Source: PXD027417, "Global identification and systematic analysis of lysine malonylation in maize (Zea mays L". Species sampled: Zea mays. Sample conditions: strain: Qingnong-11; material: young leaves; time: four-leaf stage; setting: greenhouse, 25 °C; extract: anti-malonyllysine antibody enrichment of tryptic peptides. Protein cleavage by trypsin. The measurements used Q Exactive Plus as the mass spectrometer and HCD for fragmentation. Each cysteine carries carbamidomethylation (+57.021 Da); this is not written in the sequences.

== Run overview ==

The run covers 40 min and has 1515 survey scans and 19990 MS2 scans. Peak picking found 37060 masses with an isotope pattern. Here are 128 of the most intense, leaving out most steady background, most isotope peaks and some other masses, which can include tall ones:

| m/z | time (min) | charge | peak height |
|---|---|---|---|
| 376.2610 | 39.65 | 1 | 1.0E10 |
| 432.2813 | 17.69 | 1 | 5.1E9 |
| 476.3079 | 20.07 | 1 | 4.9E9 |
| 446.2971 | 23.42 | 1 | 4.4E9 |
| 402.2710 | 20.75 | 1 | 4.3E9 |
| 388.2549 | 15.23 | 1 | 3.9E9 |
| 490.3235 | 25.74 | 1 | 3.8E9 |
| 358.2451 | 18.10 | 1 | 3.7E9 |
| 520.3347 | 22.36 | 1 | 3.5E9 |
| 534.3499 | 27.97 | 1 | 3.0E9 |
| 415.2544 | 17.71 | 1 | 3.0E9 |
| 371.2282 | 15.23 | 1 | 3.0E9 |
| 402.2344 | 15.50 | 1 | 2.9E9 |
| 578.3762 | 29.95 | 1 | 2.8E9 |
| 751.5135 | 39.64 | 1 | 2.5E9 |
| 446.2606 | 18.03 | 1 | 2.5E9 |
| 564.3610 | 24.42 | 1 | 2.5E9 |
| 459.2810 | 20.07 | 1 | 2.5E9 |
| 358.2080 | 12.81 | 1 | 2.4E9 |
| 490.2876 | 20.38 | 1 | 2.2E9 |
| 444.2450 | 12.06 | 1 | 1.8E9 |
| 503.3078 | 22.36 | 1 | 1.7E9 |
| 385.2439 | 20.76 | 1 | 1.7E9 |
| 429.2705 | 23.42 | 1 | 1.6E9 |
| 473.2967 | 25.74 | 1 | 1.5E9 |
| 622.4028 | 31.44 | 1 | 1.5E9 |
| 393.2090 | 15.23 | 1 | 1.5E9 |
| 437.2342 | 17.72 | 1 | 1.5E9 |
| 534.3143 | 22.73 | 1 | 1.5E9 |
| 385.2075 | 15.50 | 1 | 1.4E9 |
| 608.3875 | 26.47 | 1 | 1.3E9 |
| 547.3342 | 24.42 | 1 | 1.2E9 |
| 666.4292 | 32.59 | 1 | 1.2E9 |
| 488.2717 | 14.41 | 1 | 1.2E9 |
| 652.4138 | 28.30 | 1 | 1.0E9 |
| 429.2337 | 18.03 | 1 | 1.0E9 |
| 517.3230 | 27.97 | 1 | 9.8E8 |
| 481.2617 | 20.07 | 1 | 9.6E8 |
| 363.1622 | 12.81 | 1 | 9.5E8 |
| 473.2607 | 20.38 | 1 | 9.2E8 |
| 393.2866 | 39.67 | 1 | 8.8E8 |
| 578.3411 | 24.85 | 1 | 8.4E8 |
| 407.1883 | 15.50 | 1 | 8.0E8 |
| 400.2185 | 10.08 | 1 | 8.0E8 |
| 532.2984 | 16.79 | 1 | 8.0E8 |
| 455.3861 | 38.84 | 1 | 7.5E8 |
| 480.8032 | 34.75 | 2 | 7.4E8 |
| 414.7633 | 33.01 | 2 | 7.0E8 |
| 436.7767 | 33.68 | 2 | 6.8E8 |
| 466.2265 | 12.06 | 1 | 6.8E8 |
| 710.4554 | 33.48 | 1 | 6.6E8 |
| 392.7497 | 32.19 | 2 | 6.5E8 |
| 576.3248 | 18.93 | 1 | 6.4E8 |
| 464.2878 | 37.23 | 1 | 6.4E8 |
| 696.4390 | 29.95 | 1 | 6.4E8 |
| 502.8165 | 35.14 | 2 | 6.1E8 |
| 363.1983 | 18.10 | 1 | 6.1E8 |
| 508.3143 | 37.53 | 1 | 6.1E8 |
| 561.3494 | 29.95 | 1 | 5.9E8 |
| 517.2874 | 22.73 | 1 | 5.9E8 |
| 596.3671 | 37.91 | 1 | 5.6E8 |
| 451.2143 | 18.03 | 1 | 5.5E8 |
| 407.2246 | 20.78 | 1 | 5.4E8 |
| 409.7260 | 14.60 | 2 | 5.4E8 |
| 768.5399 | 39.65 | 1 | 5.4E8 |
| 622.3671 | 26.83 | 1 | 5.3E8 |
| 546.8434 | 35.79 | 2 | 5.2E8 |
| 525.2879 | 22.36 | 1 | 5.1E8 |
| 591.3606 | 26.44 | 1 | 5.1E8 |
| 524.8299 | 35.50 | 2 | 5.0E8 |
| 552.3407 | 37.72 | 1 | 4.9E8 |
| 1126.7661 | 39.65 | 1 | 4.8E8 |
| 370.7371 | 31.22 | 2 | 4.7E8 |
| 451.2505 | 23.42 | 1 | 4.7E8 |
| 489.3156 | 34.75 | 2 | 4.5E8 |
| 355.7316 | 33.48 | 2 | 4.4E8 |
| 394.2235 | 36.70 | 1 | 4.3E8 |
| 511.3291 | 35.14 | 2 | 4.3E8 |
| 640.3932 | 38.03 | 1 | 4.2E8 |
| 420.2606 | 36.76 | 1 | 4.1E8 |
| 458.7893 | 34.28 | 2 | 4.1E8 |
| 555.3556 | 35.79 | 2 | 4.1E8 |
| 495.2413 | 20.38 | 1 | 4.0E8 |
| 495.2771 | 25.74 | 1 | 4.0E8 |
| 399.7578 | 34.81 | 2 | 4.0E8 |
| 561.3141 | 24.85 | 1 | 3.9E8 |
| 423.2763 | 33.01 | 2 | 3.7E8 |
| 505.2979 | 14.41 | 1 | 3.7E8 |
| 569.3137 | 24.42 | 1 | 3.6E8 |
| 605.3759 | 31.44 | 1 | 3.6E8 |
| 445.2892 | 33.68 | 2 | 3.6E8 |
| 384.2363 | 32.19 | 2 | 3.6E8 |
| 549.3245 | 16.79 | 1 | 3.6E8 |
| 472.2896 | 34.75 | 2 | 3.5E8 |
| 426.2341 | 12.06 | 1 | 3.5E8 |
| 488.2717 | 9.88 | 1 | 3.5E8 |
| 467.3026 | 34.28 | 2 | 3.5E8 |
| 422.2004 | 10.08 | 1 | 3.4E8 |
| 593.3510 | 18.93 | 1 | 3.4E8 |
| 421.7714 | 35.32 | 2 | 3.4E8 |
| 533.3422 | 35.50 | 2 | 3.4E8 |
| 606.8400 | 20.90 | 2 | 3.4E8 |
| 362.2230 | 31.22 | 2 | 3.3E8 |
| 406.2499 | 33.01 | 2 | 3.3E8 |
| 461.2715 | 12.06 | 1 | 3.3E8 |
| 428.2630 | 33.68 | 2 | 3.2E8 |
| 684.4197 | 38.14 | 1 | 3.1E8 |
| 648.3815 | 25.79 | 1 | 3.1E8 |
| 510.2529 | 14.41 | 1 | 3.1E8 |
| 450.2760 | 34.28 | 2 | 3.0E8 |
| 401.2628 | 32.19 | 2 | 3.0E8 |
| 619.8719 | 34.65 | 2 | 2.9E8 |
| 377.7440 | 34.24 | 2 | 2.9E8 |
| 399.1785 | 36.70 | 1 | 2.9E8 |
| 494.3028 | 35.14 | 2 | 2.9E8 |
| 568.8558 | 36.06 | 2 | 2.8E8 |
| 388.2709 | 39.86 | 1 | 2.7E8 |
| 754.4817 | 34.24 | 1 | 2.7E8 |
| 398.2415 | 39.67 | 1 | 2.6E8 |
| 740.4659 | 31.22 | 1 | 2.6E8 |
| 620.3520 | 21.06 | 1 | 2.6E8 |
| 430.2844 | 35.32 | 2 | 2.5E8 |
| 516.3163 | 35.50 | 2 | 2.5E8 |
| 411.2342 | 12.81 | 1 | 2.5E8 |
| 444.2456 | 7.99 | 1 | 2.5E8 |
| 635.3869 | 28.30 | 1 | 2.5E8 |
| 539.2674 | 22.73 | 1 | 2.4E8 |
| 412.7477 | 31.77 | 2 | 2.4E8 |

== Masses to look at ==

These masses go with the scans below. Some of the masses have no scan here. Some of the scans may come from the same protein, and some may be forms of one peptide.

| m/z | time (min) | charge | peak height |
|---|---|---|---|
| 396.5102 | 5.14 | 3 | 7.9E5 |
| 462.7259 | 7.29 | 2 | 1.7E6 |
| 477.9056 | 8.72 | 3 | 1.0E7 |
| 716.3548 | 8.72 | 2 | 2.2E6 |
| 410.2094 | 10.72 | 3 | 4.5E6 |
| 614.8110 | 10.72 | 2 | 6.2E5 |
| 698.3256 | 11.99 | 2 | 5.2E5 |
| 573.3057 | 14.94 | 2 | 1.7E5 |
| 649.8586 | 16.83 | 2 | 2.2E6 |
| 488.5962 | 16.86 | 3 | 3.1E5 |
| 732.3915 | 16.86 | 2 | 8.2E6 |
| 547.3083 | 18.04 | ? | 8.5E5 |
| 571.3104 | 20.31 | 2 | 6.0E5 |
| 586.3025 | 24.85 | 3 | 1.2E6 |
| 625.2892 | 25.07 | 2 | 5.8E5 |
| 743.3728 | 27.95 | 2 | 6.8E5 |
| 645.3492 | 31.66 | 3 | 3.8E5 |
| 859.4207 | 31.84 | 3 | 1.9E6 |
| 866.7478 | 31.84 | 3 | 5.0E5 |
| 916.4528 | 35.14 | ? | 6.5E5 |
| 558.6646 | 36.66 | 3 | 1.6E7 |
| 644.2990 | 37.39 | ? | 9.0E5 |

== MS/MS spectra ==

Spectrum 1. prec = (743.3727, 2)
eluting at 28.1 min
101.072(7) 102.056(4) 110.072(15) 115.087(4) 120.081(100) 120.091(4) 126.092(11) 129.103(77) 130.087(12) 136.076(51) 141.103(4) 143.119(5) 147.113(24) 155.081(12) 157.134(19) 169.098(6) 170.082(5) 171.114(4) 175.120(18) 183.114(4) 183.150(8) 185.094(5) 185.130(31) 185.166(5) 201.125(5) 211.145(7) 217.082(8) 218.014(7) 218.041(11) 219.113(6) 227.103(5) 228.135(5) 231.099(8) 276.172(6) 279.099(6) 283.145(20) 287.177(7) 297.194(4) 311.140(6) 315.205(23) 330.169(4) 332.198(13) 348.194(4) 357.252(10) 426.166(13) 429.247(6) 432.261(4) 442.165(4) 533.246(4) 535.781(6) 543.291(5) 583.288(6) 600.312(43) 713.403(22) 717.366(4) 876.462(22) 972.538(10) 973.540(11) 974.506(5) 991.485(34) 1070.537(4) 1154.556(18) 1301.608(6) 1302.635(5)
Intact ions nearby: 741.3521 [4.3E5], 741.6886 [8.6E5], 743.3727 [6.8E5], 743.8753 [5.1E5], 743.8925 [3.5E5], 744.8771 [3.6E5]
Likeliest peptide: LAFYDYIGNNPAK
P(correct): 99%
Source protein: Photosystem II CP47 reaction center protein (psbB, P05641)
Ion assignments:
101.072(7)(?) 102.056(4)(?) 110.072(15)(?) 115.087(4)(?) 120.081(100)(immonium F) 120.091(4)(?) 126.092(11)(?) 129.103(77)(y1-H2O) 130.087(12)(y1-NH3) 136.076(51)(immonium Y) 141.103(4)(PA-CO internal) 143.119(5)(IG-CO internal) 147.113(24)(y1) 155.081(12)(?) 157.134(19)(a2) 169.098(6)(PA internal) 170.082(5)(?) 171.114(4)(IG internal) 175.120(18)(?) 183.114(4)(?) 183.150(8)(?) 185.094(5)(?) 185.130(31)(b2) 185.166(5)(?) 201.125(5)(y2-NH3) 211.145(7)(?) 217.082(8)(?) 218.014(7)(?) 218.041(11)(?) 219.113(6)(AF internal) 227.103(5)(?) 228.135(5)(?) 231.099(8)(?) 276.172(6)(?) 279.099(6)(YD internal) 283.145(20)(NPA internal) 287.177(7)(?) 297.194(4)(y3-H2O) 311.140(6)(FY internal) 315.205(23)(y3) 330.169(4)(?) 332.198(13)(b3) 348.194(4)(?) 357.252(10)(?) 426.166(13)(FYD internal) 429.247(6)(y4) 432.261(4)(?) 442.165(4)(YDY internal) 533.246(4)(?) 535.781(6)(?) 543.291(5)(y5) 583.288(6)(y6-NH3) 600.312(43)(y6) 713.403(22)(y7) 717.366(4)(?) 876.462(22)(y8) 972.538(10)(?) 973.540(11)(?) 974.506(5)(?) 991.485(34)(y9) 1070.537(4)(?) 1154.556(18)(y10) 1301.608(6)(y11) 1302.635(5)(?)

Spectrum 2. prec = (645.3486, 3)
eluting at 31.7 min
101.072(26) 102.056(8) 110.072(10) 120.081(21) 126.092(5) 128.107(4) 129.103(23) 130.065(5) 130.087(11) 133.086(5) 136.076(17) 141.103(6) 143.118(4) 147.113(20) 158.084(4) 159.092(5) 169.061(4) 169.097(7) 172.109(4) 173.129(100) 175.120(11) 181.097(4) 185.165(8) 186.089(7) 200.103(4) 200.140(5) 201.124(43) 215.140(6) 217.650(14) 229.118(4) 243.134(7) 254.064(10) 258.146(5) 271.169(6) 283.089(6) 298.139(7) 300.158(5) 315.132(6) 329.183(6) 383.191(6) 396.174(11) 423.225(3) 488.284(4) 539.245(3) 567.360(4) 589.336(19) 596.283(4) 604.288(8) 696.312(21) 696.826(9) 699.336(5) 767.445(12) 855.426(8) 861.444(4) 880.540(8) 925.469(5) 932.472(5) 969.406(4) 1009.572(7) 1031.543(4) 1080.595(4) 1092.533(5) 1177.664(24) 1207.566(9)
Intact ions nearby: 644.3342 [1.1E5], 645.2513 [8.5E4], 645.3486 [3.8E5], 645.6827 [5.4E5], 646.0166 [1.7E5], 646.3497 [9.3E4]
Likeliest peptide: SLQADLEPAEIAEHLAVK
P(correct): 99%
Source protein: Protein phosphatase (LOC100285253, A0A804PBQ6)
Ion assignments:
101.072(26)(immonium Q) 102.056(8)(immonium E) 110.072(10)(immonium H) 120.081(21)(?) 126.092(5)(?) 128.107(4)(?) 129.103(23)(y1-H2O) 130.065(5)(?) 130.087(11)(y1-NH3) 133.086(5)(?) 136.076(17)(?) 141.103(6)(PA-CO internal) 143.118(4)(?) 147.113(20)(y1) 158.084(4)(?) 159.092(5)(?) 169.061(4)(?) 169.097(7)(PA internal) 172.109(4)(QA-CO internal) 173.129(100)(a2) 175.120(11)(?) 181.097(4)(?) 185.165(8)(?) 186.089(7)(?) 200.103(4)(QA internal) 200.140(5)(?) 201.124(43)(b2) 215.140(6)(LE-CO internal) 217.650(14)(?) 229.118(4)(DL internal) 243.134(7)(LE internal) 254.064(10)(?) 258.146(5)(?) 271.169(6)(?) 283.089(6)(?) 298.139(7)(EPA internal) 300.158(5)(ADL internal) 315.132(6)(QAD internal) 329.183(6)(b3) 383.191(6)(b4-NH3) 396.174(11)(?) 423.225(3)(?) 488.284(4)(?) 539.245(3)(?) 567.360(4)(y5) 589.336(19)(y11²⁺) 596.283(4)(?) 604.288(8)(?) 696.312(21)(?) 696.826(9)(?) 699.336(5)(?) 767.445(12)(y7) 855.426(8)(?) 861.444(4)(?) 880.540(8)(?) 925.469(5)(b9) 932.472(5)(?) 969.406(4)(?) 1009.572(7)(y9) 1031.543(4)(?) 1080.595(4)(?) 1092.533(5)(?) 1177.664(24)(y11) 1207.566(9)(?)

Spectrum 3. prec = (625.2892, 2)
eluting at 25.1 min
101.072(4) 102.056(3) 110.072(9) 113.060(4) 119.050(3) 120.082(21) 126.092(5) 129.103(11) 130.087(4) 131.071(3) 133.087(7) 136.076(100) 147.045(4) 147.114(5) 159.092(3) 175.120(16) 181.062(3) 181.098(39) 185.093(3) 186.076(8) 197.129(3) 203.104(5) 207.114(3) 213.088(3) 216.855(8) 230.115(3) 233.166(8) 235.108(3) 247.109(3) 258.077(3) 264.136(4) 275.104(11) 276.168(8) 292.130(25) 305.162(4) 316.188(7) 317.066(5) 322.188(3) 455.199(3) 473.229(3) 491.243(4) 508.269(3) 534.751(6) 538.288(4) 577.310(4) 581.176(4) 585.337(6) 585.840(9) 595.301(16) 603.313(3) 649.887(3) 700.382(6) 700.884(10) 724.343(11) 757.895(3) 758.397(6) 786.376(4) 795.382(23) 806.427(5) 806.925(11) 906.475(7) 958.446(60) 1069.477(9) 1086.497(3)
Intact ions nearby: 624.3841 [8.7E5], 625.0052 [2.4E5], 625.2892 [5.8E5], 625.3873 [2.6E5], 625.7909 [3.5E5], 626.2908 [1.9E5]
Likeliest peptide: YQYAESWFR
P(correct): 99%
Source protein: Alpha-mannosidase (ZEAMMB73_Zm00001d007383, A0A1D6F5T1)
Ion assignments:
101.072(4)(immonium Q) 102.056(3)(immonium E) 110.072(9)(?) 113.060(4)(?) 119.050(3)(?) 120.082(21)(immonium F) 126.092(5)(?) 129.103(11)(?) 130.087(4)(?) 131.071(3)(?) 133.087(7)(?) 136.076(100)(immonium Y) 147.045(4)(?) 147.114(5)(?) 159.092(3)(immonium W) 175.120(16)(y1) 181.062(3)(?) 181.098(39)(?) 185.093(3)(?) 186.076(8)(?) 197.129(3)(?) 203.104(5)(?) 207.114(3)(YA-CO internal) 213.088(3)(?) 216.855(8)(?) 230.115(3)(?) 233.166(8)(?) 235.108(3)(YA internal) 247.109(3)(?) 258.077(3)(?) 264.136(4)(a2) 275.104(11)(b2-NH3) 276.168(8)(?) 292.130(25)(b2) 305.162(4)(y2-NH3) 316.188(7)(?) 317.066(5)(?) 322.188(3)(y2) 455.199(3)(b3) 473.229(3)(?) 491.243(4)(y3-NH3) 508.269(3)(y3) 534.751(6)(y8-H2O²⁺) 538.288(4)(?) 577.310(4)(?) 581.176(4)(?) 585.337(6)(?) 585.840(9)(?) 595.301(16)(y4) 603.313(3)(?) 649.887(3)(?) 700.382(6)(?) 700.884(10)(?) 724.343(11)(y5) 757.895(3)(?) 758.397(6)(?) 786.376(4)(?) 795.382(23)(y6) 806.427(5)(?) 806.925(11)(?) 906.475(7)(?) 958.446(60)(y7) 1069.477(9)(y8-NH3) 1086.497(3)(y8)

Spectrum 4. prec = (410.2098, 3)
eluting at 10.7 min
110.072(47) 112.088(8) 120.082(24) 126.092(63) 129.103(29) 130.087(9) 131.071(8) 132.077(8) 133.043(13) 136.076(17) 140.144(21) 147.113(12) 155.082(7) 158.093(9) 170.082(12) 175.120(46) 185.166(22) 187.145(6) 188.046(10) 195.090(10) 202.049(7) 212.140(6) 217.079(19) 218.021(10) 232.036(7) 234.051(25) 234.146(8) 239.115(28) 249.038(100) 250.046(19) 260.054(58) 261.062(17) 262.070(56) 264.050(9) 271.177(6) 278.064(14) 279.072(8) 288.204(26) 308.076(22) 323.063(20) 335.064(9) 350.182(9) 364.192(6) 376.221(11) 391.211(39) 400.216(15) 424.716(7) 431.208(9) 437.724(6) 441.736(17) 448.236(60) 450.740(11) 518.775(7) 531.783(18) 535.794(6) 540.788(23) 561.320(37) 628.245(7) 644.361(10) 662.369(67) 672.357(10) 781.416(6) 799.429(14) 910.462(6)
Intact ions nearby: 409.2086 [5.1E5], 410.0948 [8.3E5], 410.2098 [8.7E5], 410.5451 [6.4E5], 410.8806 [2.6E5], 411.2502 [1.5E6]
Likeliest peptide: NK(+86.00)THTLCIR
P(correct): 99%
Source protein: Ribosomal protein L37 (B6T670)
Ion assignments:
110.072(47)(immonium H) 112.088(8)(immonium R-NH3) 120.082(24)(?) 126.092(63)(?) 129.103(29)(?) 130.087(9)(?) 131.071(8)(?) 132.077(8)(?) 133.043(13)(immonium C(cam)) 136.076(17)(?) 140.144(21)(?) 147.113(12)(?) 155.082(7)(?) 158.093(9)(y1-NH3) 170.082(12)(?) 175.120(46)(y1) 185.166(22)(?) 187.145(6)(?) 188.046(10)(?) 195.090(10)(?) 202.049(7)(?) 212.140(6)(?) 217.079(19)(?) 218.021(10)(?) 232.036(7)(?) 234.051(25)(?) 234.146(8)(?) 239.115(28)(?) 249.038(100)(?) 250.046(19)(?) 260.054(58)(?) 261.062(17)(?) 262.070(56)(?) 264.050(9)(?) 271.177(6)(y2-NH3) 278.064(14)(?) 279.072(8)(?) 288.204(26)(y2) 308.076(22)(?) 323.063(20)(?) 335.064(9)(?) 350.182(9)(?) 364.192(6)(?) 376.221(11)(?) 391.211(39)(?) 400.216(15)(y6²⁺) 424.716(7)(?) 431.208(9)(y3-NH3) 437.724(6)(?) 441.736(17)(y7-H2O²⁺) 448.236(60)(y3) 450.740(11)(y7²⁺) 518.775(7)(?) 531.783(18)(?) 535.794(6)(?) 540.788(23)(?) 561.320(37)(y4) 628.245(7)(?) 644.361(10)(y5-H2O) 662.369(67)(y5) 672.357(10)(?) 781.416(6)(y6-H2O) 799.429(14)(y6) 910.462(6)(?)

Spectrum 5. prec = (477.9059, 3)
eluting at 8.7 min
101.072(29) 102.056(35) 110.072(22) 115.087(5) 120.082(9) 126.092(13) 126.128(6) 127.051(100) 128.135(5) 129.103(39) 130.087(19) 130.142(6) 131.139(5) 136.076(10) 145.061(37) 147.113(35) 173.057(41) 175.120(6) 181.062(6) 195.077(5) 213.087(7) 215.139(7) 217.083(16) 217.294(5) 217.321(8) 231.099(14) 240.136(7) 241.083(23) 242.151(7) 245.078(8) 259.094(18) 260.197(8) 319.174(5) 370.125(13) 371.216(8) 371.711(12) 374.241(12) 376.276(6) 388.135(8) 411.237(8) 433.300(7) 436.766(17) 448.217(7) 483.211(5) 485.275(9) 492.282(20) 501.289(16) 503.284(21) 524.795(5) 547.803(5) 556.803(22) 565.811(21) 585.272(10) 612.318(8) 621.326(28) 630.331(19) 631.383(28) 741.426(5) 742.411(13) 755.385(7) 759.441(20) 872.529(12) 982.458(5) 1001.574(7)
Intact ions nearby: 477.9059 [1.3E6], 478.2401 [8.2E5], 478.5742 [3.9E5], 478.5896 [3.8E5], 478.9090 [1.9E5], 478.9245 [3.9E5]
Likeliest peptide: GDEEELQKENIK
P(correct): 99%
Source protein: 33 kDa subunit of oxygen evolving system of photosystem II (PSBO_0, A0A8J8XEQ6)
Ion assignments:
101.072(29)(immonium Q) 102.056(35)(immonium E) 110.072(22)(?) 115.087(5)(?) 120.082(9)(?) 126.092(13)(?) 126.128(6)(?) 127.051(100)(?) 128.135(5)(?) 129.103(39)(y1-H2O) 130.087(19)(y1-NH3) 130.142(6)(?) 131.139(5)(?) 136.076(10)(?) 145.061(37)(a2) 147.113(35)(y1) 173.057(41)(b2) 175.120(6)(?) 181.062(6)(?) 195.077(5)(?) 213.087(7)(?) 215.139(7)(?) 217.083(16)(DE-CO internal) 217.294(5)(?) 217.321(8)(?) 231.099(14)(EE-CO internal) 240.136(7)(?) 241.083(23)(EE-H2O internal) 242.151(7)(LQ internal) 245.078(8)(DE internal) 259.094(18)(EE internal) 260.197(8)(y2) 319.174(5)(?) 370.125(13)(EEE-H2O internal) 371.216(8)(y6-H2O²⁺) 371.711(12)(y6-NH3²⁺) 374.241(12)(y3) 376.276(6)(?) 388.135(8)(EEE internal) 411.237(8)(?) 433.300(7)(?) 436.766(17)(y7²⁺) 448.217(7)(?) 483.211(5)(?) 485.275(9)(y4-H2O) 492.282(20)(y8-H2O²⁺) 501.289(16)(y8²⁺) 503.284(21)(y4) 524.795(5)(?) 547.803(5)(?) 556.803(22)(y9-H2O²⁺) 565.811(21)(y9²⁺) 585.272(10)(?) 612.318(8)(?) 621.326(28)(y10-H2O²⁺) 630.331(19)(y10²⁺) 631.383(28)(y5) 741.426(5)(y6-H2O) 742.411(13)(y6-NH3) 755.385(7)(?) 759.441(20)(y6) 872.529(12)(y7) 982.458(5)(?) 1001.574(7)(y8)

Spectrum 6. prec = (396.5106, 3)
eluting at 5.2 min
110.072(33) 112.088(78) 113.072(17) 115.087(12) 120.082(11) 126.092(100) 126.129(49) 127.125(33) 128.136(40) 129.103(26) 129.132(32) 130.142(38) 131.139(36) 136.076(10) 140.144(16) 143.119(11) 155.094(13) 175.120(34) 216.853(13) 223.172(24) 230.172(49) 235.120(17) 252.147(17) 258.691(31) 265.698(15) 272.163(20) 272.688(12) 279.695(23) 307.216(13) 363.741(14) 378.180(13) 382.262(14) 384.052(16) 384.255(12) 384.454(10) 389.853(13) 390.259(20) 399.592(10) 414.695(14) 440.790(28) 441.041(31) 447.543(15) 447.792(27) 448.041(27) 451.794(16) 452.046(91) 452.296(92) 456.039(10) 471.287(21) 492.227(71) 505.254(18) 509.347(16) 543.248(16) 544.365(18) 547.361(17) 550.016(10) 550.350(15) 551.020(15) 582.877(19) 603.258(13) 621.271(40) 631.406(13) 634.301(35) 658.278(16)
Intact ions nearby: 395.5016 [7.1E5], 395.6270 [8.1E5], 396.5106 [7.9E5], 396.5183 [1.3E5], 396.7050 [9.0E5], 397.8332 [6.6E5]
Likeliest peptide: TDVK(+86.00)DHACR
P(correct): 60%
Source protein: Serine/threonine-protein phosphatase 2A 55 kDa regulatory subunit B (LOC100191387, K7V386), if the peptide is right
Ion assignments:
110.072(33)(immonium H) 112.088(78)(immonium R-NH3) 113.072(17)(?) 115.087(12)(?) 120.082(11)(?) 126.092(100)(?) 126.129(49)(?) 127.125(33)(?) 128.136(40)(?) 129.103(26)(?) 129.132(32)(?) 130.142(38)(?) 131.139(36)(?) 136.076(10)(?) 140.144(16)(?) 143.119(11)(?) 155.094(13)(?) 175.120(34)(y1) 216.853(13)(?) 223.172(24)(?) 230.172(49)(?) 235.120(17)(?) 252.147(17)(?) 258.691(31)(?) 265.698(15)(?) 272.163(20)(?) 272.688(12)(?) 279.695(23)(?) 307.216(13)(?) 363.741(14)(?) 378.180(13)(?) 382.262(14)(?) 384.052(16)(?) 384.255(12)(?) 384.454(10)(?) 389.853(13)(?) 390.259(20)(?) 399.592(10)(?) 414.695(14)(?) 440.790(28)(?) 441.041(31)(?) 447.543(15)(?) 447.792(27)(?) 448.041(27)(?) 451.794(16)(?) 452.046(91)(?) 452.296(92)(?) 456.039(10)(?) 471.287(21)(?) 492.227(71)(?) 505.254(18)(?) 509.347(16)(?) 543.248(16)(y4) 544.365(18)(?) 547.361(17)(?) 550.016(10)(?) 550.350(15)(?) 551.020(15)(?) 582.877(19)(?) 603.258(13)(?) 621.271(40)(?) 631.406(13)(?) 634.301(35)(?) 658.278(16)(y5)

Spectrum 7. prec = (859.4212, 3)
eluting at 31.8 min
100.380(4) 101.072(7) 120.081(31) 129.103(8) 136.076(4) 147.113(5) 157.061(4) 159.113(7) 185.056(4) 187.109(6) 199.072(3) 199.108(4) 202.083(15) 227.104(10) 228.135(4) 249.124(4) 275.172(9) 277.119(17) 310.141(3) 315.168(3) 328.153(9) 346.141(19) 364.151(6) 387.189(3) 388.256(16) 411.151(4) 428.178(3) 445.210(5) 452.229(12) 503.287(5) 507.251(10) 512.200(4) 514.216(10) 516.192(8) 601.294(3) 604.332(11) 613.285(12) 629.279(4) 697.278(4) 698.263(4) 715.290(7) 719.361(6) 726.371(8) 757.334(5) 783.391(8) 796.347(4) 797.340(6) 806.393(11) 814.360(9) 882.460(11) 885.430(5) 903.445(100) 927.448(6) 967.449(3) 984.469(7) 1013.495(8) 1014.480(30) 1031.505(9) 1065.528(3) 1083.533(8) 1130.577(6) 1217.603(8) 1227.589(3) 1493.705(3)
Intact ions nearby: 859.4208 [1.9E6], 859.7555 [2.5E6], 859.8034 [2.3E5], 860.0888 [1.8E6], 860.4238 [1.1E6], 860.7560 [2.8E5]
Likeliest peptide: SNPETGEVIGVFESVQPSDTDLGAK
P(correct): 99%
Source protein: 33 kDa subunit of oxygen evolving system of photosystem II (PSBO_0, A0A8J8XEQ6)
Ion assignments:
100.380(4)(?) 101.072(7)(immonium Q) 120.081(31)(immonium F) 129.103(8)(y1-H2O) 136.076(4)(?) 147.113(5)(y1) 157.061(4)(?) 159.113(7)(SV-CO internal) 185.056(4)(b2-NH3) 187.109(6)(SV internal) 199.072(3)(?) 199.108(4)(PE-CO internal) 202.083(15)(b2) 227.104(10)(PE internal) 228.135(4)(VQ internal) 249.124(4)(FE-CO internal) 275.172(9)(y3) 277.119(17)(FE internal) 310.141(3)(PET-H2O internal) 315.168(3)(SVQ internal) 328.153(9)(PET internal) 346.141(19)(FES-H2O internal) 364.151(6)(FES internal) 387.189(3)(TGEV internal) 388.256(16)(y4) 411.151(4)(b4-NH3) 428.178(3)(b4) 445.210(5)(?) 452.229(12)(y9²⁺) 503.287(5)(y5) 507.251(10)(y10-H2O²⁺) 512.200(4)(b5-NH3) 514.216(10)(PETGE internal) 516.192(8)(PSDTD internal) 601.294(3)(?) 604.332(11)(y6) 613.285(12)(PETGEV internal) 629.279(4)(PSDTDL internal) 697.278(4)(b7-H2O) 698.263(4)(b7-NH3) 715.290(7)(b7) 719.361(6)(y7) 726.371(8)(?) 757.334(5)(?) 783.391(8)(?) 796.347(4)(b8-H2O) 797.340(6)(b8-NH3) 806.393(11)(y8) 814.360(9)(b8) 882.460(11)(?) 885.430(5)(y9-H2O) 903.445(100)(y9) 927.448(6)(b9) 967.449(3)(b10-NH3) 984.469(7)(b10) 1013.495(8)(y10-H2O) 1014.480(30)(y10-NH3) 1031.505(9)(y10) 1065.528(3)(b11-H2O) 1083.533(8)(b11) 1130.577(6)(y11) 1217.603(8)(y12) 1227.589(3)(?) 1493.705(3)(y14)

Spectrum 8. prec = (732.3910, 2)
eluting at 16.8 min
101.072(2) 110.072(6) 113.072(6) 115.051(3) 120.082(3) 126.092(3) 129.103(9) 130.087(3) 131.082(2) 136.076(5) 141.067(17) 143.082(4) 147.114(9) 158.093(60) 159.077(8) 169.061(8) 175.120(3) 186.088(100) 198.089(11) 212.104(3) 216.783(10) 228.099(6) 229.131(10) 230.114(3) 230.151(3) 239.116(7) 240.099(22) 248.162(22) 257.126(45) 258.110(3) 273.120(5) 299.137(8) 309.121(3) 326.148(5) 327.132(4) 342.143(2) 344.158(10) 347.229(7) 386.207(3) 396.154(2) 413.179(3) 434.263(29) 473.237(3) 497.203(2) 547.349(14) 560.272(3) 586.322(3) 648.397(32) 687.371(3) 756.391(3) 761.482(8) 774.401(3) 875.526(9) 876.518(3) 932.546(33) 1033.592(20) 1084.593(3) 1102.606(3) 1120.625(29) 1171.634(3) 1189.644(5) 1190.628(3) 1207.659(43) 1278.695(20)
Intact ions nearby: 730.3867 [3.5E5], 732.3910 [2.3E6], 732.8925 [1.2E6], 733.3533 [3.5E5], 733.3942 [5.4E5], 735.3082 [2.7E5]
Likeliest peptide: NAASSTGNITLSVTK
P(correct): 99%
Source protein: 33 kDa subunit of oxygen evolving system of photosystem II (PSBO_0, A0A8J8XEQ6)
Ion assignments:
101.072(2)(?) 110.072(6)(?) 113.072(6)(?) 115.051(3)(?) 120.082(3)(?) 126.092(3)(?) 129.103(9)(y1-H2O) 130.087(3)(y1-NH3) 131.082(2)(AS-CO internal) 136.076(5)(?) 141.067(17)(AS-H2O internal) 143.082(4)(AA internal) 147.114(9)(y1) 158.093(60)(a2) 159.077(8)(AS internal) 169.061(8)(b2-NH3) 175.120(3)(?) 186.088(100)(b2) 198.089(11)(?) 212.104(3)(AAS-H2O internal) 216.783(10)(?) 228.099(6)(?) 229.131(10)(a3) 230.114(3)(AAS internal) 230.151(3)(y2-H2O) 239.116(7)(b3-H2O) 240.099(22)(b3-NH3) 248.162(22)(y2) 257.126(45)(b3) 258.110(3)(?) 273.120(5)(TGN internal) 299.137(8)(?) 309.121(3)(?) 326.148(5)(b4-H2O) 327.132(4)(b4-NH3) 342.143(2)(?) 344.158(10)(b4) 347.229(7)(y3) 386.207(3)(TGNI internal) 396.154(2)(?) 413.179(3)(b5-H2O) 434.263(29)(y4) 473.237(3)(?) 497.203(2)(?) 547.349(14)(y5) 560.272(3)(?) 586.322(3)(?) 648.397(32)(y6) 687.371(3)(?) 756.391(3)(?) 761.482(8)(y7) 774.401(3)(?) 875.526(9)(y8) 876.518(3)(y8 M+1) 932.546(33)(y9) 1033.592(20)(y10) 1084.593(3)(?) 1102.606(3)(y11-H2O) 1120.625(29)(y11) 1171.634(3)(?) 1189.644(5)(y12-H2O) 1190.628(3)(y12-NH3) 1207.659(43)(y12) 1278.695(20)(y13)

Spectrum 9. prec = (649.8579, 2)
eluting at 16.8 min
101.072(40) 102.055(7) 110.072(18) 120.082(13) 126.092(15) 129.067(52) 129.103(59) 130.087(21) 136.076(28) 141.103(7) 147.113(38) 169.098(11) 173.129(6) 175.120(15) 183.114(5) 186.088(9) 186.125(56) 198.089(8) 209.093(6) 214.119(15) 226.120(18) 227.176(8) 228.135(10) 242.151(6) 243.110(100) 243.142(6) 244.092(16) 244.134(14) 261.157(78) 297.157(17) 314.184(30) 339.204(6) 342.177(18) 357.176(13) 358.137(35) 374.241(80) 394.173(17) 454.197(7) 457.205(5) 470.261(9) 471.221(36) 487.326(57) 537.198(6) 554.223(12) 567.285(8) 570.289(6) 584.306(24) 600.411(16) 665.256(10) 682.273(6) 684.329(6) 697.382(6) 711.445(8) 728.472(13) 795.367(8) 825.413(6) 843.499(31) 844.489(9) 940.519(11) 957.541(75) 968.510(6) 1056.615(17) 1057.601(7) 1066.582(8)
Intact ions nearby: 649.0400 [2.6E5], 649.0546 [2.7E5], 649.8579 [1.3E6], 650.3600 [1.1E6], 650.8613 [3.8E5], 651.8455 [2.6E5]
Likeliest peptide: GANVNDQIILNK
P(correct): 99%
Source protein: 50S ribosomal protein L21, chloroplastic (Zm00014a_011660, A0A979HLN1)
Ion assignments:
101.072(40)(a2) 102.055(7)(?) 110.072(18)(?) 120.082(13)(?) 126.092(15)(?) 129.067(52)(b2) 129.103(59)(y1-H2O) 130.087(21)(y1-NH3) 136.076(28)(?) 141.103(7)(?) 147.113(38)(y1) 169.098(11)(?) 173.129(6)(?) 175.120(15)(?) 183.114(5)(?) 186.088(9)(AN internal) 186.125(56)(NV-CO internal) 198.089(8)(?) 209.093(6)(?) 214.119(15)(NV internal) 226.120(18)(?) 227.176(8)(II internal) 228.135(10)(LN internal) 242.151(6)(QI internal) 243.110(100)(b3) 243.142(6)(y2-H2O) 244.092(16)(DQ internal) 244.134(14)(?) 261.157(78)(y2) 297.157(17)(?) 314.184(30)(a4) 339.204(6)(?) 342.177(18)(b4) 357.176(13)(DQI internal) 358.137(35)(NDQ internal) 374.241(80)(y3) 394.173(17)(?) 454.197(7)(?) 457.205(5)(VNDQ internal) 470.261(9)(DQII internal) 471.221(36)(NDQI internal) 487.326(57)(y4) 537.198(6)(?) 554.223(12)(b6-NH3) 567.285(8)(?) 570.289(6)(?) 584.306(24)(?) 600.411(16)(y5) 665.256(10)(?) 682.273(6)(?) 684.329(6)(?) 697.382(6)(?) 711.445(8)(y6-NH3) 728.472(13)(y6) 795.367(8)(b8-NH3) 825.413(6)(?) 843.499(31)(y7) 844.489(9)(y7 M+1) 940.519(11)(y8-NH3) 957.541(75)(y8) 968.510(6)(?) 1056.615(17)(y9) 1057.601(7)(y9 M+1) 1066.582(8)(?)

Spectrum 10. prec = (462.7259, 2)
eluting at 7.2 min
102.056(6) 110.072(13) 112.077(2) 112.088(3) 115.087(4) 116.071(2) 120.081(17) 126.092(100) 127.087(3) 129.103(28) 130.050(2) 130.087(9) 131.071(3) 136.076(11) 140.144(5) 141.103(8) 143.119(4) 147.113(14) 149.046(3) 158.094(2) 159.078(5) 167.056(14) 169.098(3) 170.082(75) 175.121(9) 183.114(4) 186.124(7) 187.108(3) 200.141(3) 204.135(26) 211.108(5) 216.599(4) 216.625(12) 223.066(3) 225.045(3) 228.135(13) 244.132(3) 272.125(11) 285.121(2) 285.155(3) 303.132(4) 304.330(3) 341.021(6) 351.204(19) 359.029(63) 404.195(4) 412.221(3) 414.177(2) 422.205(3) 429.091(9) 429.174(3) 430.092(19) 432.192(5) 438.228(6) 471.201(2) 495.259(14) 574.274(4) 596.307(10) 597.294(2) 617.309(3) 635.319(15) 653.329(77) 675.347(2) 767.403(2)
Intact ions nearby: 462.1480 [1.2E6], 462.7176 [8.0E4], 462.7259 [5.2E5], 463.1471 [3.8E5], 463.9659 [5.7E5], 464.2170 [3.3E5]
Likeliest peptide: GK(+86.00)GTGSFGK
P(correct): 99%
Source protein: Ribosomal protein L37 (B6T670)
Ion assignments:
102.056(6)(?) 110.072(13)(?) 112.077(2)(?) 112.088(3)(?) 115.087(4)(?) 116.071(2)(?) 120.081(17)(immonium F) 126.092(100)(?) 127.087(3)(?) 129.103(28)(y1-H2O) 130.050(2)(?) 130.087(9)(y1-NH3) 131.071(3)(?) 136.076(11)(?) 140.144(5)(?) 141.103(8)(?) 143.119(4)(?) 147.113(14)(y1) 149.046(3)(?) 158.094(2)(?) 159.078(5)(?) 167.056(14)(?) 169.098(3)(?) 170.082(75)(?) 175.121(9)(?) 183.114(4)(?) 186.124(7)(y2-H2O) 187.108(3)(y2-NH3) 200.141(3)(?) 204.135(26)(y2) 211.108(5)(y4-NH3²⁺) 216.599(4)(?) 216.625(12)(?) 223.066(3)(?) 225.045(3)(?) 228.135(13)(?) 244.132(3)(a2) 272.125(11)(b2) 285.121(2)(?) 285.155(3)(?) 303.132(4)(GTGS internal) 304.330(3)(?) 341.021(6)(?) 351.204(19)(y3) 359.029(63)(?) 404.195(4)(?) 412.221(3)(?) 414.177(2)(?) 422.205(3)(?) 429.091(9)(?) 429.174(3)(?) 430.092(19)(?) 432.192(5)(?) 438.228(6)(?) 471.201(2)(?) 495.259(14)(y5) 574.274(4)(?) 596.307(10)(y6) 597.294(2)(?) 617.309(3)(?) 635.319(15)(y7-H2O) 653.329(77)(y7) 675.347(2)(?) 767.403(2)(?)

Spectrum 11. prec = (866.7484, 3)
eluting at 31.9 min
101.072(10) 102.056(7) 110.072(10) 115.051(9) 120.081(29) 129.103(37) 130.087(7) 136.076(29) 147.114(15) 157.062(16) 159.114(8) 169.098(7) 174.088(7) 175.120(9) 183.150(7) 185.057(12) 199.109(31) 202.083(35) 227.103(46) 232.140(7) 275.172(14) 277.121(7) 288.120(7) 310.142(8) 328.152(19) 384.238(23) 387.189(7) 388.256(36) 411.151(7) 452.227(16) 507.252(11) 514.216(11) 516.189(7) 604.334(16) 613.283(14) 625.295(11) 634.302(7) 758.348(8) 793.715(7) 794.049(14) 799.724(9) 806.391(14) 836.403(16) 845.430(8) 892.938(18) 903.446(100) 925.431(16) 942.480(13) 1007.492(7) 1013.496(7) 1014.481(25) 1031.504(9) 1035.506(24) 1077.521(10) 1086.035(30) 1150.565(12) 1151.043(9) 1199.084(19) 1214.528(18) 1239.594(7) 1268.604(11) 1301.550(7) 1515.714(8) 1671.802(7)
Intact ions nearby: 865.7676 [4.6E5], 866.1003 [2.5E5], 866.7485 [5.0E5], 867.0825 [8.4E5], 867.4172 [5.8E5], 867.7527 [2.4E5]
Compared with scan 7, the neutral mass is about 21.98 Da heavier. Recurring here: scan 7's y1, y3, y4, y6, y8, y9, y9²⁺ and y10. Shifted by that mass: that scan's y14 to 1515.714.
Likeliest peptide: SNPETGEVIGVFESVQPSDTDLGAK with a sodium ion in place of a proton (+21.982 Da); the site is not settled
P(correct): 90%
Source protein: 33 kDa subunit of oxygen evolving system of photosystem II (PSBO_0, A0A8J8XEQ6)
Ion assignments:
101.072(10)(immonium Q) 102.056(7)(immonium E) 110.072(10)(?) 115.051(9)(?) 120.081(29)(immonium F) 129.103(37)(y1-H2O) 130.087(7)(y1-NH3) 136.076(29)(?) 147.114(15)(y1) 157.062(16)(?) 159.114(8)(?) 169.098(7)(?) 174.088(7)(a2) 175.120(9)(?) 183.150(7)(?) 185.057(12)(b2-NH3) 199.109(31)(PE-CO internal) 202.083(35)(b2) 227.103(46)(PE internal) 232.140(7)(?) 275.172(14)(y3) 277.121(7)(?) 288.120(7)(ETG internal) 310.142(8)(PET-H2O internal) 328.152(19)(PET internal) 384.238(23)(?) 387.189(7)(TGEV internal) 388.256(36)(y4) 411.151(7)(b4-NH3) 452.227(16)(y9²⁺) 507.252(11)(y10-H2O²⁺) 514.216(11)(PETGE internal) 516.189(7)(PSDTD internal) 604.334(16)(y6) 613.283(14)(PETGEV internal) 625.295(11)(?) 634.302(7)(?) 758.348(8)(y14²⁺) 793.715(7)(?) 794.049(14)(?) 799.724(9)(y23³⁺) 806.391(14)(y8) 836.403(16)(y16²⁺) 845.430(8)(?) 892.938(18)(y17²⁺) 903.446(100)(y9) 925.431(16)(?) 942.480(13)(y18²⁺) 1007.492(7)(?) 1013.496(7)(y10-H2O) 1014.481(25)(y10-NH3) 1031.504(9)(y10) 1035.506(24)(y20²⁺) 1077.521(10)(y21-NH3²⁺) 1086.035(30)(y21²⁺) 1150.565(12)(y22²⁺) 1151.043(9)(?) 1199.084(19)(y23²⁺) 1214.528(18)(?) 1239.594(7)(?) 1268.604(11)(?) 1301.550(7)(?) 1515.714(8)(y14) 1671.802(7)(y16)

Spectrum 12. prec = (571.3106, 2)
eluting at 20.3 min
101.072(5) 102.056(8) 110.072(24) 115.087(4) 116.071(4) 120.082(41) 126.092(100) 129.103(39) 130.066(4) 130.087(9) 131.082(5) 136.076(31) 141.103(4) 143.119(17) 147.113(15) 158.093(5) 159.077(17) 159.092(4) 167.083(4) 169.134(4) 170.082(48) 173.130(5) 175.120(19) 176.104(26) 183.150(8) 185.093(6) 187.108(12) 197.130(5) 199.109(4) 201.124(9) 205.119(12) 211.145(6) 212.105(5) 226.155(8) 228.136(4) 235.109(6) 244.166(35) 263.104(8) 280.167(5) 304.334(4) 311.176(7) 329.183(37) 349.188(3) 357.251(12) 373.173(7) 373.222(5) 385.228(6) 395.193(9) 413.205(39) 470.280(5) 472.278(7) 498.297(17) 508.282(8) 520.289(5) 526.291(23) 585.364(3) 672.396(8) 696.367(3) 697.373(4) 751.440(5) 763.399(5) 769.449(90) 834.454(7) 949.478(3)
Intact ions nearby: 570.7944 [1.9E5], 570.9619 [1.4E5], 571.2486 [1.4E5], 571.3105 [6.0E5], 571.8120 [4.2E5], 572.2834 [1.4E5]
Likeliest peptide: TGK(+86.00)PSLDLPK
P(correct): 99%
Source protein: Photosystem II CP47 reaction center protein (psbB, P05641)
Ion assignments:
101.072(5)(?) 102.056(8)(?) 110.072(24)(?) 115.087(4)(?) 116.071(4)(?) 120.082(41)(?) 126.092(100)(?) 129.103(39)(y1-H2O) 130.066(4)(?) 130.087(9)(y1-NH3) 131.082(5)(a2) 136.076(31)(?) 141.103(4)(?) 143.119(17)(?) 147.113(15)(y1) 158.093(5)(?) 159.077(17)(b2) 159.092(4)(?) 167.083(4)(?) 169.134(4)(?) 170.082(48)(?) 173.130(5)(?) 175.120(19)(?) 176.104(26)(?) 183.150(8)(?) 185.093(6)(?) 187.108(12)(?) 197.130(5)(?) 199.109(4)(?) 201.124(9)(?) 205.119(12)(?) 211.145(6)(?) 212.105(5)(?) 226.155(8)(y2-H2O) 228.136(4)(?) 235.109(6)(?) 244.166(35)(y2) 263.104(8)(?) 280.167(5)(?) 304.334(4)(?) 311.176(7)(?) 329.183(37)(?) 349.188(3)(?) 357.251(12)(y3) 373.173(7)(b3) 373.222(5)(?) 385.228(6)(y7²⁺) 395.193(9)(?) 413.205(39)(PSLD internal) 470.280(5)(?) 472.278(7)(y4) 498.297(17)(?) 508.282(8)(?) 520.289(5)(?) 526.291(23)(PSLDL internal) 585.364(3)(y5) 672.396(8)(y6) 696.367(3)(?) 697.373(4)(?) 751.440(5)(y7-H2O) 763.399(5)(?) 769.449(90)(y7) 834.454(7)(?) 949.478(3)(?)

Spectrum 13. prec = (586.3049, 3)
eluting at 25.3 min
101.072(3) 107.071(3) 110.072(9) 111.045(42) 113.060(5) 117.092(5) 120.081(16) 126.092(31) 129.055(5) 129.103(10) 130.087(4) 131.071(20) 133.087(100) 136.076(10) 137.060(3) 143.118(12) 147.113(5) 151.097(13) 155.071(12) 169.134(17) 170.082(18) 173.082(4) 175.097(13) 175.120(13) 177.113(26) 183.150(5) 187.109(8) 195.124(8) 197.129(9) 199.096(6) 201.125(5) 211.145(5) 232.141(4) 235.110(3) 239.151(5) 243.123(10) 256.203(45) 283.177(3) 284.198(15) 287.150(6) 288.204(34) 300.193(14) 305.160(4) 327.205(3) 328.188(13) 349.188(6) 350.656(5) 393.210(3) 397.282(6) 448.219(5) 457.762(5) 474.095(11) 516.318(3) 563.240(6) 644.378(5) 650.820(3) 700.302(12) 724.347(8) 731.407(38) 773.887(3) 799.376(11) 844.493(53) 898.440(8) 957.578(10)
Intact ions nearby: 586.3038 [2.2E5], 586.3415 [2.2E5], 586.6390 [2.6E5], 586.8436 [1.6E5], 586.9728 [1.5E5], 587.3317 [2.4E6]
Likeliest peptide: IPVFSDSIVVHDSEGR
P(correct): 90%
Source protein: Alpha-mannosidase (ZEAMMB73_Zm00001d007383, A0A1D6F5T1)
Ion assignments:
101.072(3)(?) 107.071(3)(?) 110.072(9)(immonium H) 111.045(42)(?) 113.060(5)(?) 117.092(5)(?) 120.081(16)(immonium F) 126.092(31)(?) 129.055(5)(?) 129.103(10)(?) 130.087(4)(?) 131.071(20)(?) 133.087(100)(?) 136.076(10)(?) 137.060(3)(?) 143.118(12)(?) 147.113(5)(?) 151.097(13)(?) 155.071(12)(?) 169.134(17)(?) 170.082(18)(?) 173.082(4)(?) 175.097(13)(?) 175.120(13)(y1) 177.113(26)(?) 183.150(5)(a2) 187.109(8)(?) 195.124(8)(?) 197.129(9)(?) 199.096(6)(?) 201.125(5)(?) 211.145(5)(b2) 232.141(4)(y2) 235.110(3)(?) 239.151(5)(?) 243.123(10)(?) 256.203(45)(?) 283.177(3)(?) 284.198(15)(?) 287.150(6)(?) 288.204(34)(?) 300.193(14)(?) 305.160(4)(?) 327.205(3)(?) 328.188(13)(?) 349.188(6)(?) 350.656(5)(y6²⁺) 393.210(3)(?) 397.282(6)(?) 448.219(5)(y4) 457.762(5)(?) 474.095(11)(?) 516.318(3)(?) 563.240(6)(y5) 644.378(5)(?) 650.820(3)(y12²⁺) 700.302(12)(y6) 724.347(8)(y13²⁺) 731.407(38)(?) 773.887(3)(y14²⁺) 799.376(11)(y7) 844.493(53)(?) 898.440(8)(y8) 957.578(10)(?)

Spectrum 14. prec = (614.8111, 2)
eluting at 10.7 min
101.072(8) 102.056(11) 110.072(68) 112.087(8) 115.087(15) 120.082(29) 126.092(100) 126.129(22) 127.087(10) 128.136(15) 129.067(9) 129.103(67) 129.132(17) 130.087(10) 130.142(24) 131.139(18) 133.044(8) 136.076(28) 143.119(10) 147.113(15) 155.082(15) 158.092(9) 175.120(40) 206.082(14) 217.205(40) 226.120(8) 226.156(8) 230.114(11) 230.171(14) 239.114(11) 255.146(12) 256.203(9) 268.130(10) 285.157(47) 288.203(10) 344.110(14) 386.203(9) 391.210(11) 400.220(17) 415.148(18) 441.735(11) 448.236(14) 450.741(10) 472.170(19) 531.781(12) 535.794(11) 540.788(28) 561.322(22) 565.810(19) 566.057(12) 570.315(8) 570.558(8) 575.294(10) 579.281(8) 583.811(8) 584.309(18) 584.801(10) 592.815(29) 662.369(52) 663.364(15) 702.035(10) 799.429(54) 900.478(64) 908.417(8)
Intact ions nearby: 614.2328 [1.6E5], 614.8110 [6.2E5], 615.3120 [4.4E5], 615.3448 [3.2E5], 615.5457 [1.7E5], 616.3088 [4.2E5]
Same neutral mass as scan 4, in a different charge state and at about the same time. The peaks in common include scan 4's y1, y2, y3, y4, y5, y6, y6²⁺ and y7²⁺.
Likeliest peptide: NK(+86.00)THTLCIR
P(correct): 99%
Source protein: Ribosomal protein L37 (B6T670)
Ion assignments:
101.072(8)(?) 102.056(11)(?) 110.072(68)(immonium H) 112.087(8)(immonium R-NH3) 115.087(15)(?) 120.082(29)(?) 126.092(100)(?) 126.129(22)(?) 127.087(10)(?) 128.136(15)(?) 129.067(9)(?) 129.103(67)(?) 129.132(17)(?) 130.087(10)(?) 130.142(24)(?) 131.139(18)(?) 133.044(8)(immonium C(cam)) 136.076(28)(?) 143.119(10)(?) 147.113(15)(?) 155.082(15)(?) 158.092(9)(y1-NH3) 175.120(40)(y1) 206.082(14)(?) 217.205(40)(?) 226.120(8)(?) 226.156(8)(?) 230.114(11)(?) 230.171(14)(?) 239.114(11)(?) 255.146(12)(?) 256.203(9)(?) 268.130(10)(?) 285.157(47)(?) 288.203(10)(y2) 344.110(14)(?) 386.203(9)(?) 391.210(11)(?) 400.220(17)(y6²⁺) 415.148(18)(?) 441.735(11)(y7-H2O²⁺) 448.236(14)(y3) 450.741(10)(y7²⁺) 472.170(19)(?) 531.781(12)(?) 535.794(11)(?) 540.788(28)(?) 561.322(22)(y4) 565.810(19)(?) 566.057(12)(?) 570.315(8)(?) 570.558(8)(?) 575.294(10)(?) 579.281(8)(?) 583.811(8)(?) 584.309(18)(?) 584.801(10)(?) 592.815(29)(?) 662.369(52)(y5) 663.364(15)(y5 M+1) 702.035(10)(?) 799.429(54)(y6) 900.478(64)(y7) 908.417(8)(?)

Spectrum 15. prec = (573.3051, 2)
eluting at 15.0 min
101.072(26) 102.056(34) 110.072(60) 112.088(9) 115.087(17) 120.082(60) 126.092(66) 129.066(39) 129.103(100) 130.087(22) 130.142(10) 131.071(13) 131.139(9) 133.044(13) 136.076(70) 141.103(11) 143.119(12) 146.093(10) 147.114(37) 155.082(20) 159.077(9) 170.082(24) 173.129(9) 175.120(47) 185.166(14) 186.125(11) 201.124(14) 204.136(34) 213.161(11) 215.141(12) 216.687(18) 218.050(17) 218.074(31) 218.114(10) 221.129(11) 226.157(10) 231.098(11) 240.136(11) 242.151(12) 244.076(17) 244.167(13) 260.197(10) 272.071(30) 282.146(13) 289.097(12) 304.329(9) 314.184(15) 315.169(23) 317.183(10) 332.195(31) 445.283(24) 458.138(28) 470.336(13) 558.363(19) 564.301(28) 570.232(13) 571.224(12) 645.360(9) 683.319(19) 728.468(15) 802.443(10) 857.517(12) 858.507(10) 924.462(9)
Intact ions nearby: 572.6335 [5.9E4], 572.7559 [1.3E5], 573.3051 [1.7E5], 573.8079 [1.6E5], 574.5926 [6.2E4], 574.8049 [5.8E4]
Likeliest peptide: QCEGLIIQGK
P(correct): 99%
Source protein: Alpha-mannosidase (ZEAMMB73_Zm00001d007383, A0A1D6F5T1)
Ion assignments:
101.072(26)(a1) 102.056(34)(immonium E) 110.072(60)(?) 112.088(9)(?) 115.087(17)(?) 120.082(60)(?) 126.092(66)(?) 129.066(39)(?) 129.103(100)(y1-H2O) 130.087(22)(y1-NH3) 130.142(10)(?) 131.071(13)(?) 131.139(9)(?) 133.044(13)(immonium C(cam)) 136.076(70)(?) 141.103(11)(?) 143.119(12)(?) 146.093(10)(?) 147.114(37)(y1) 155.082(20)(?) 159.077(9)(?) 170.082(24)(?) 173.129(9)(?) 175.120(47)(?) 185.166(14)(?) 186.125(11)(y2-H2O) 201.124(14)(?) 204.136(34)(y2) 213.161(11)(?) 215.141(12)(?) 216.687(18)(?) 218.050(17)(?) 218.074(31)(?) 218.114(10)(?) 221.129(11)(?) 226.157(10)(?) 231.098(11)(?) 240.136(11)(?) 242.151(12)(?) 244.076(17)(?) 244.167(13)(?) 260.197(10)(?) 272.071(30)(b2-NH3) 282.146(13)(?) 289.097(12)(b2) 304.329(9)(?) 314.184(15)(y3-H2O) 315.169(23)(y3-NH3) 317.183(10)(?) 332.195(31)(y3) 445.283(24)(y4) 458.138(28)(b4-NH3) 470.336(13)(?) 558.363(19)(y5) 564.301(28)(parent-H2O²⁺) 570.232(13)(b5-H2O) 571.224(12)(b5-NH3) 645.360(9)(?) 683.319(19)(b6-H2O) 728.468(15)(y7) 802.443(10)(?) 857.517(12)(y8) 858.507(10)(y8 M+1) 924.462(9)(b8-H2O)

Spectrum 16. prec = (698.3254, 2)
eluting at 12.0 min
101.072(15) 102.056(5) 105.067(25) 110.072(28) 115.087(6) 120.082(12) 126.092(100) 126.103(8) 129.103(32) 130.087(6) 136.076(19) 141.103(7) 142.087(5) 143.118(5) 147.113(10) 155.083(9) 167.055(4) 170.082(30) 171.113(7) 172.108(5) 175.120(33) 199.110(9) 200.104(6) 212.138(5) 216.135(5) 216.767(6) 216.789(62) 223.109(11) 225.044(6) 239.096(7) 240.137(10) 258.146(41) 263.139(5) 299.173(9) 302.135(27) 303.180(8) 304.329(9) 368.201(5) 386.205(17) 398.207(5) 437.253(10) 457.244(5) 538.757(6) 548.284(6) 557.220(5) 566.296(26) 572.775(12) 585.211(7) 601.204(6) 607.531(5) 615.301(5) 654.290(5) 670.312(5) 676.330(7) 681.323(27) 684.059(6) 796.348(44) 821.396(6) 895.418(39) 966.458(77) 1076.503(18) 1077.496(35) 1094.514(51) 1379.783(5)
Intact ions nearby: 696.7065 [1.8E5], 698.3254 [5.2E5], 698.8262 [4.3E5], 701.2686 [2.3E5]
Likeliest peptide: SK(+86.00)QAVDDEYVR
P(correct): 99%
Source protein: 3'-N-debenzoyl-2'-deoxytaxol N-benzoyltransferase (TAX10, A0A3L6DE46)
Ion assignments:
101.072(15)(immonium Q) 102.056(5)(immonium E) 105.067(25)(?) 110.072(28)(?) 115.087(6)(?) 120.082(12)(?) 126.092(100)(?) 126.103(8)(?) 129.103(32)(?) 130.087(6)(?) 136.076(19)(immonium Y) 141.103(7)(?) 142.087(5)(?) 143.118(5)(?) 147.113(10)(?) 155.083(9)(?) 167.055(4)(?) 170.082(30)(?) 171.113(7)(?) 172.108(5)(?) 175.120(33)(y1) 199.110(9)(?) 200.104(6)(?) 212.138(5)(?) 216.135(5)(?) 216.767(6)(?) 216.789(62)(?) 223.109(11)(?) 225.044(6)(?) 239.096(7)(?) 240.137(10)(?) 258.146(41)(?) 263.139(5)(?) 299.173(9)(QAV internal) 302.135(27)(b2) 303.180(8)(?) 304.329(9)(?) 368.201(5)(?) 386.205(17)(?) 398.207(5)(?) 437.253(10)(y3) 457.244(5)(?) 538.757(6)(y9-H2O²⁺) 548.284(6)(y4-H2O) 557.220(5)(?) 566.296(26)(y4) 572.775(12)(?) 585.211(7)(?) 601.204(6)(?) 607.531(5)(?) 615.301(5)(?) 654.290(5)(?) 670.312(5)(?) 676.330(7)(?) 681.323(27)(y5) 684.059(6)(?) 796.348(44)(y6) 821.396(6)(?) 895.418(39)(y7) 966.458(77)(y8) 1076.503(18)(y9-H2O) 1077.496(35)(y9-NH3) 1094.514(51)(y9) 1379.783(5)(?)

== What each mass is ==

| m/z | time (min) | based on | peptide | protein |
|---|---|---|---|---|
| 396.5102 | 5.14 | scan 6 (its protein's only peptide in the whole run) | TDVK(+86.00)DHACR (uncertain) | Serine/threonine-protein phosphatase 2A 55 kDa regulatory subunit B (K7V386), if the peptide is right (rests on one peptide) |
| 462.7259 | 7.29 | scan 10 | GK(+86.00)GTGSFGK | Ribosomal protein L37 (B6T670) |
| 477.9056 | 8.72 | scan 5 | GDEEELQKENIK | 33 kDa subunit of oxygen evolving system of photosystem II (A0A8J8XEQ6) |
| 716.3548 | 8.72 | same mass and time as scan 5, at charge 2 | GDEEELQKENIK | 33 kDa subunit of oxygen evolving system of photosystem II (A0A8J8XEQ6) |
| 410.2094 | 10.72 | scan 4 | NK(+86.00)THTLCIR | Ribosomal protein L37 (B6T670) |
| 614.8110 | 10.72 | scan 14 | NK(+86.00)THTLCIR | Ribosomal protein L37 (B6T670) |
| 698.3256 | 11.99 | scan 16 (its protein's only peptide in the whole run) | SK(+86.00)QAVDDEYVR | TAX10 (rests on one peptide) |
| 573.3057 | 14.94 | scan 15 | QCEGLIIQGK | Alpha-mannosidase (A0A1D6F5T1) |
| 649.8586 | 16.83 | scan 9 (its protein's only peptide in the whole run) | GANVNDQIILNK | 50S ribosomal protein L21, chloroplastic (A0A979HLN1) (rests on one peptide) |
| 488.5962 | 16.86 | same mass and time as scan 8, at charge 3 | NAASSTGNITLSVTK | 33 kDa subunit of oxygen evolving system of photosystem II (A0A8J8XEQ6) |
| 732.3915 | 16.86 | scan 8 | NAASSTGNITLSVTK | 33 kDa subunit of oxygen evolving system of photosystem II (A0A8J8XEQ6) |
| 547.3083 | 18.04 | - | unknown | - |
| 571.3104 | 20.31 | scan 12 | TGK(+86.00)PSLDLPK | psbB |
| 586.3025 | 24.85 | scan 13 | IPVFSDSIVVHDSEGR | Alpha-mannosidase (A0A1D6F5T1) |
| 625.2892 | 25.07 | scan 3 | YQYAESWFR | Alpha-mannosidase (A0A1D6F5T1) |
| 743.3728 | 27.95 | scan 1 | LAFYDYIGNNPAK | psbB |
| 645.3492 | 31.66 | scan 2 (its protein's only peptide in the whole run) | SLQADLEPAEIAEHLAVK | Protein phosphatase (A0A804PBQ6) (rests on one peptide) |
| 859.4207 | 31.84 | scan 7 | SNPETGEVIGVFESVQPSDTDLGAK | 33 kDa subunit of oxygen evolving system of photosystem II (A0A8J8XEQ6) |
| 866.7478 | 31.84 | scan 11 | SNPETGEVIGVFESVQPSDTDLGAK plus a sodium ion in place of a proton (+21.982 Da), site not determined | 33 kDa subunit of oxygen evolving system of photosystem II (A0A8J8XEQ6) |
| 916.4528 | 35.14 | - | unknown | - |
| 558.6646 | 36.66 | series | likely an ethoxylated polymer, one of a series with steps of C2H4O | - |
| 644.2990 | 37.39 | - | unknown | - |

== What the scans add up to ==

- Scans 1 and 12: 2 peptides of Photosystem II CP47 reaction center protein (psbB, P05641). These scans cover residues 128-137 and 309-321 of its 508 residues.
- Scans 3, 13 and 15: 3 peptides of Alpha-mannosidase (ZEAMMB73_Zm00001d007383, A0A1D6F5T1). These scans cover residues 295-303, 750-765 and 1090-1099 of its 1275 residues.
- Scans 4, 10 and 14: 2 peptides of Ribosomal protein L37 (B6T670). These scans cover residues 2-10 and 13-21 of its 189 residues.
- Scans 5, 7, 8 and 11: 3 peptides of 33 kDa subunit of oxygen evolving system of photosystem II (PSBO_0, A0A8J8XEQ6). These scans cover residues 262-313 of its 329 residues.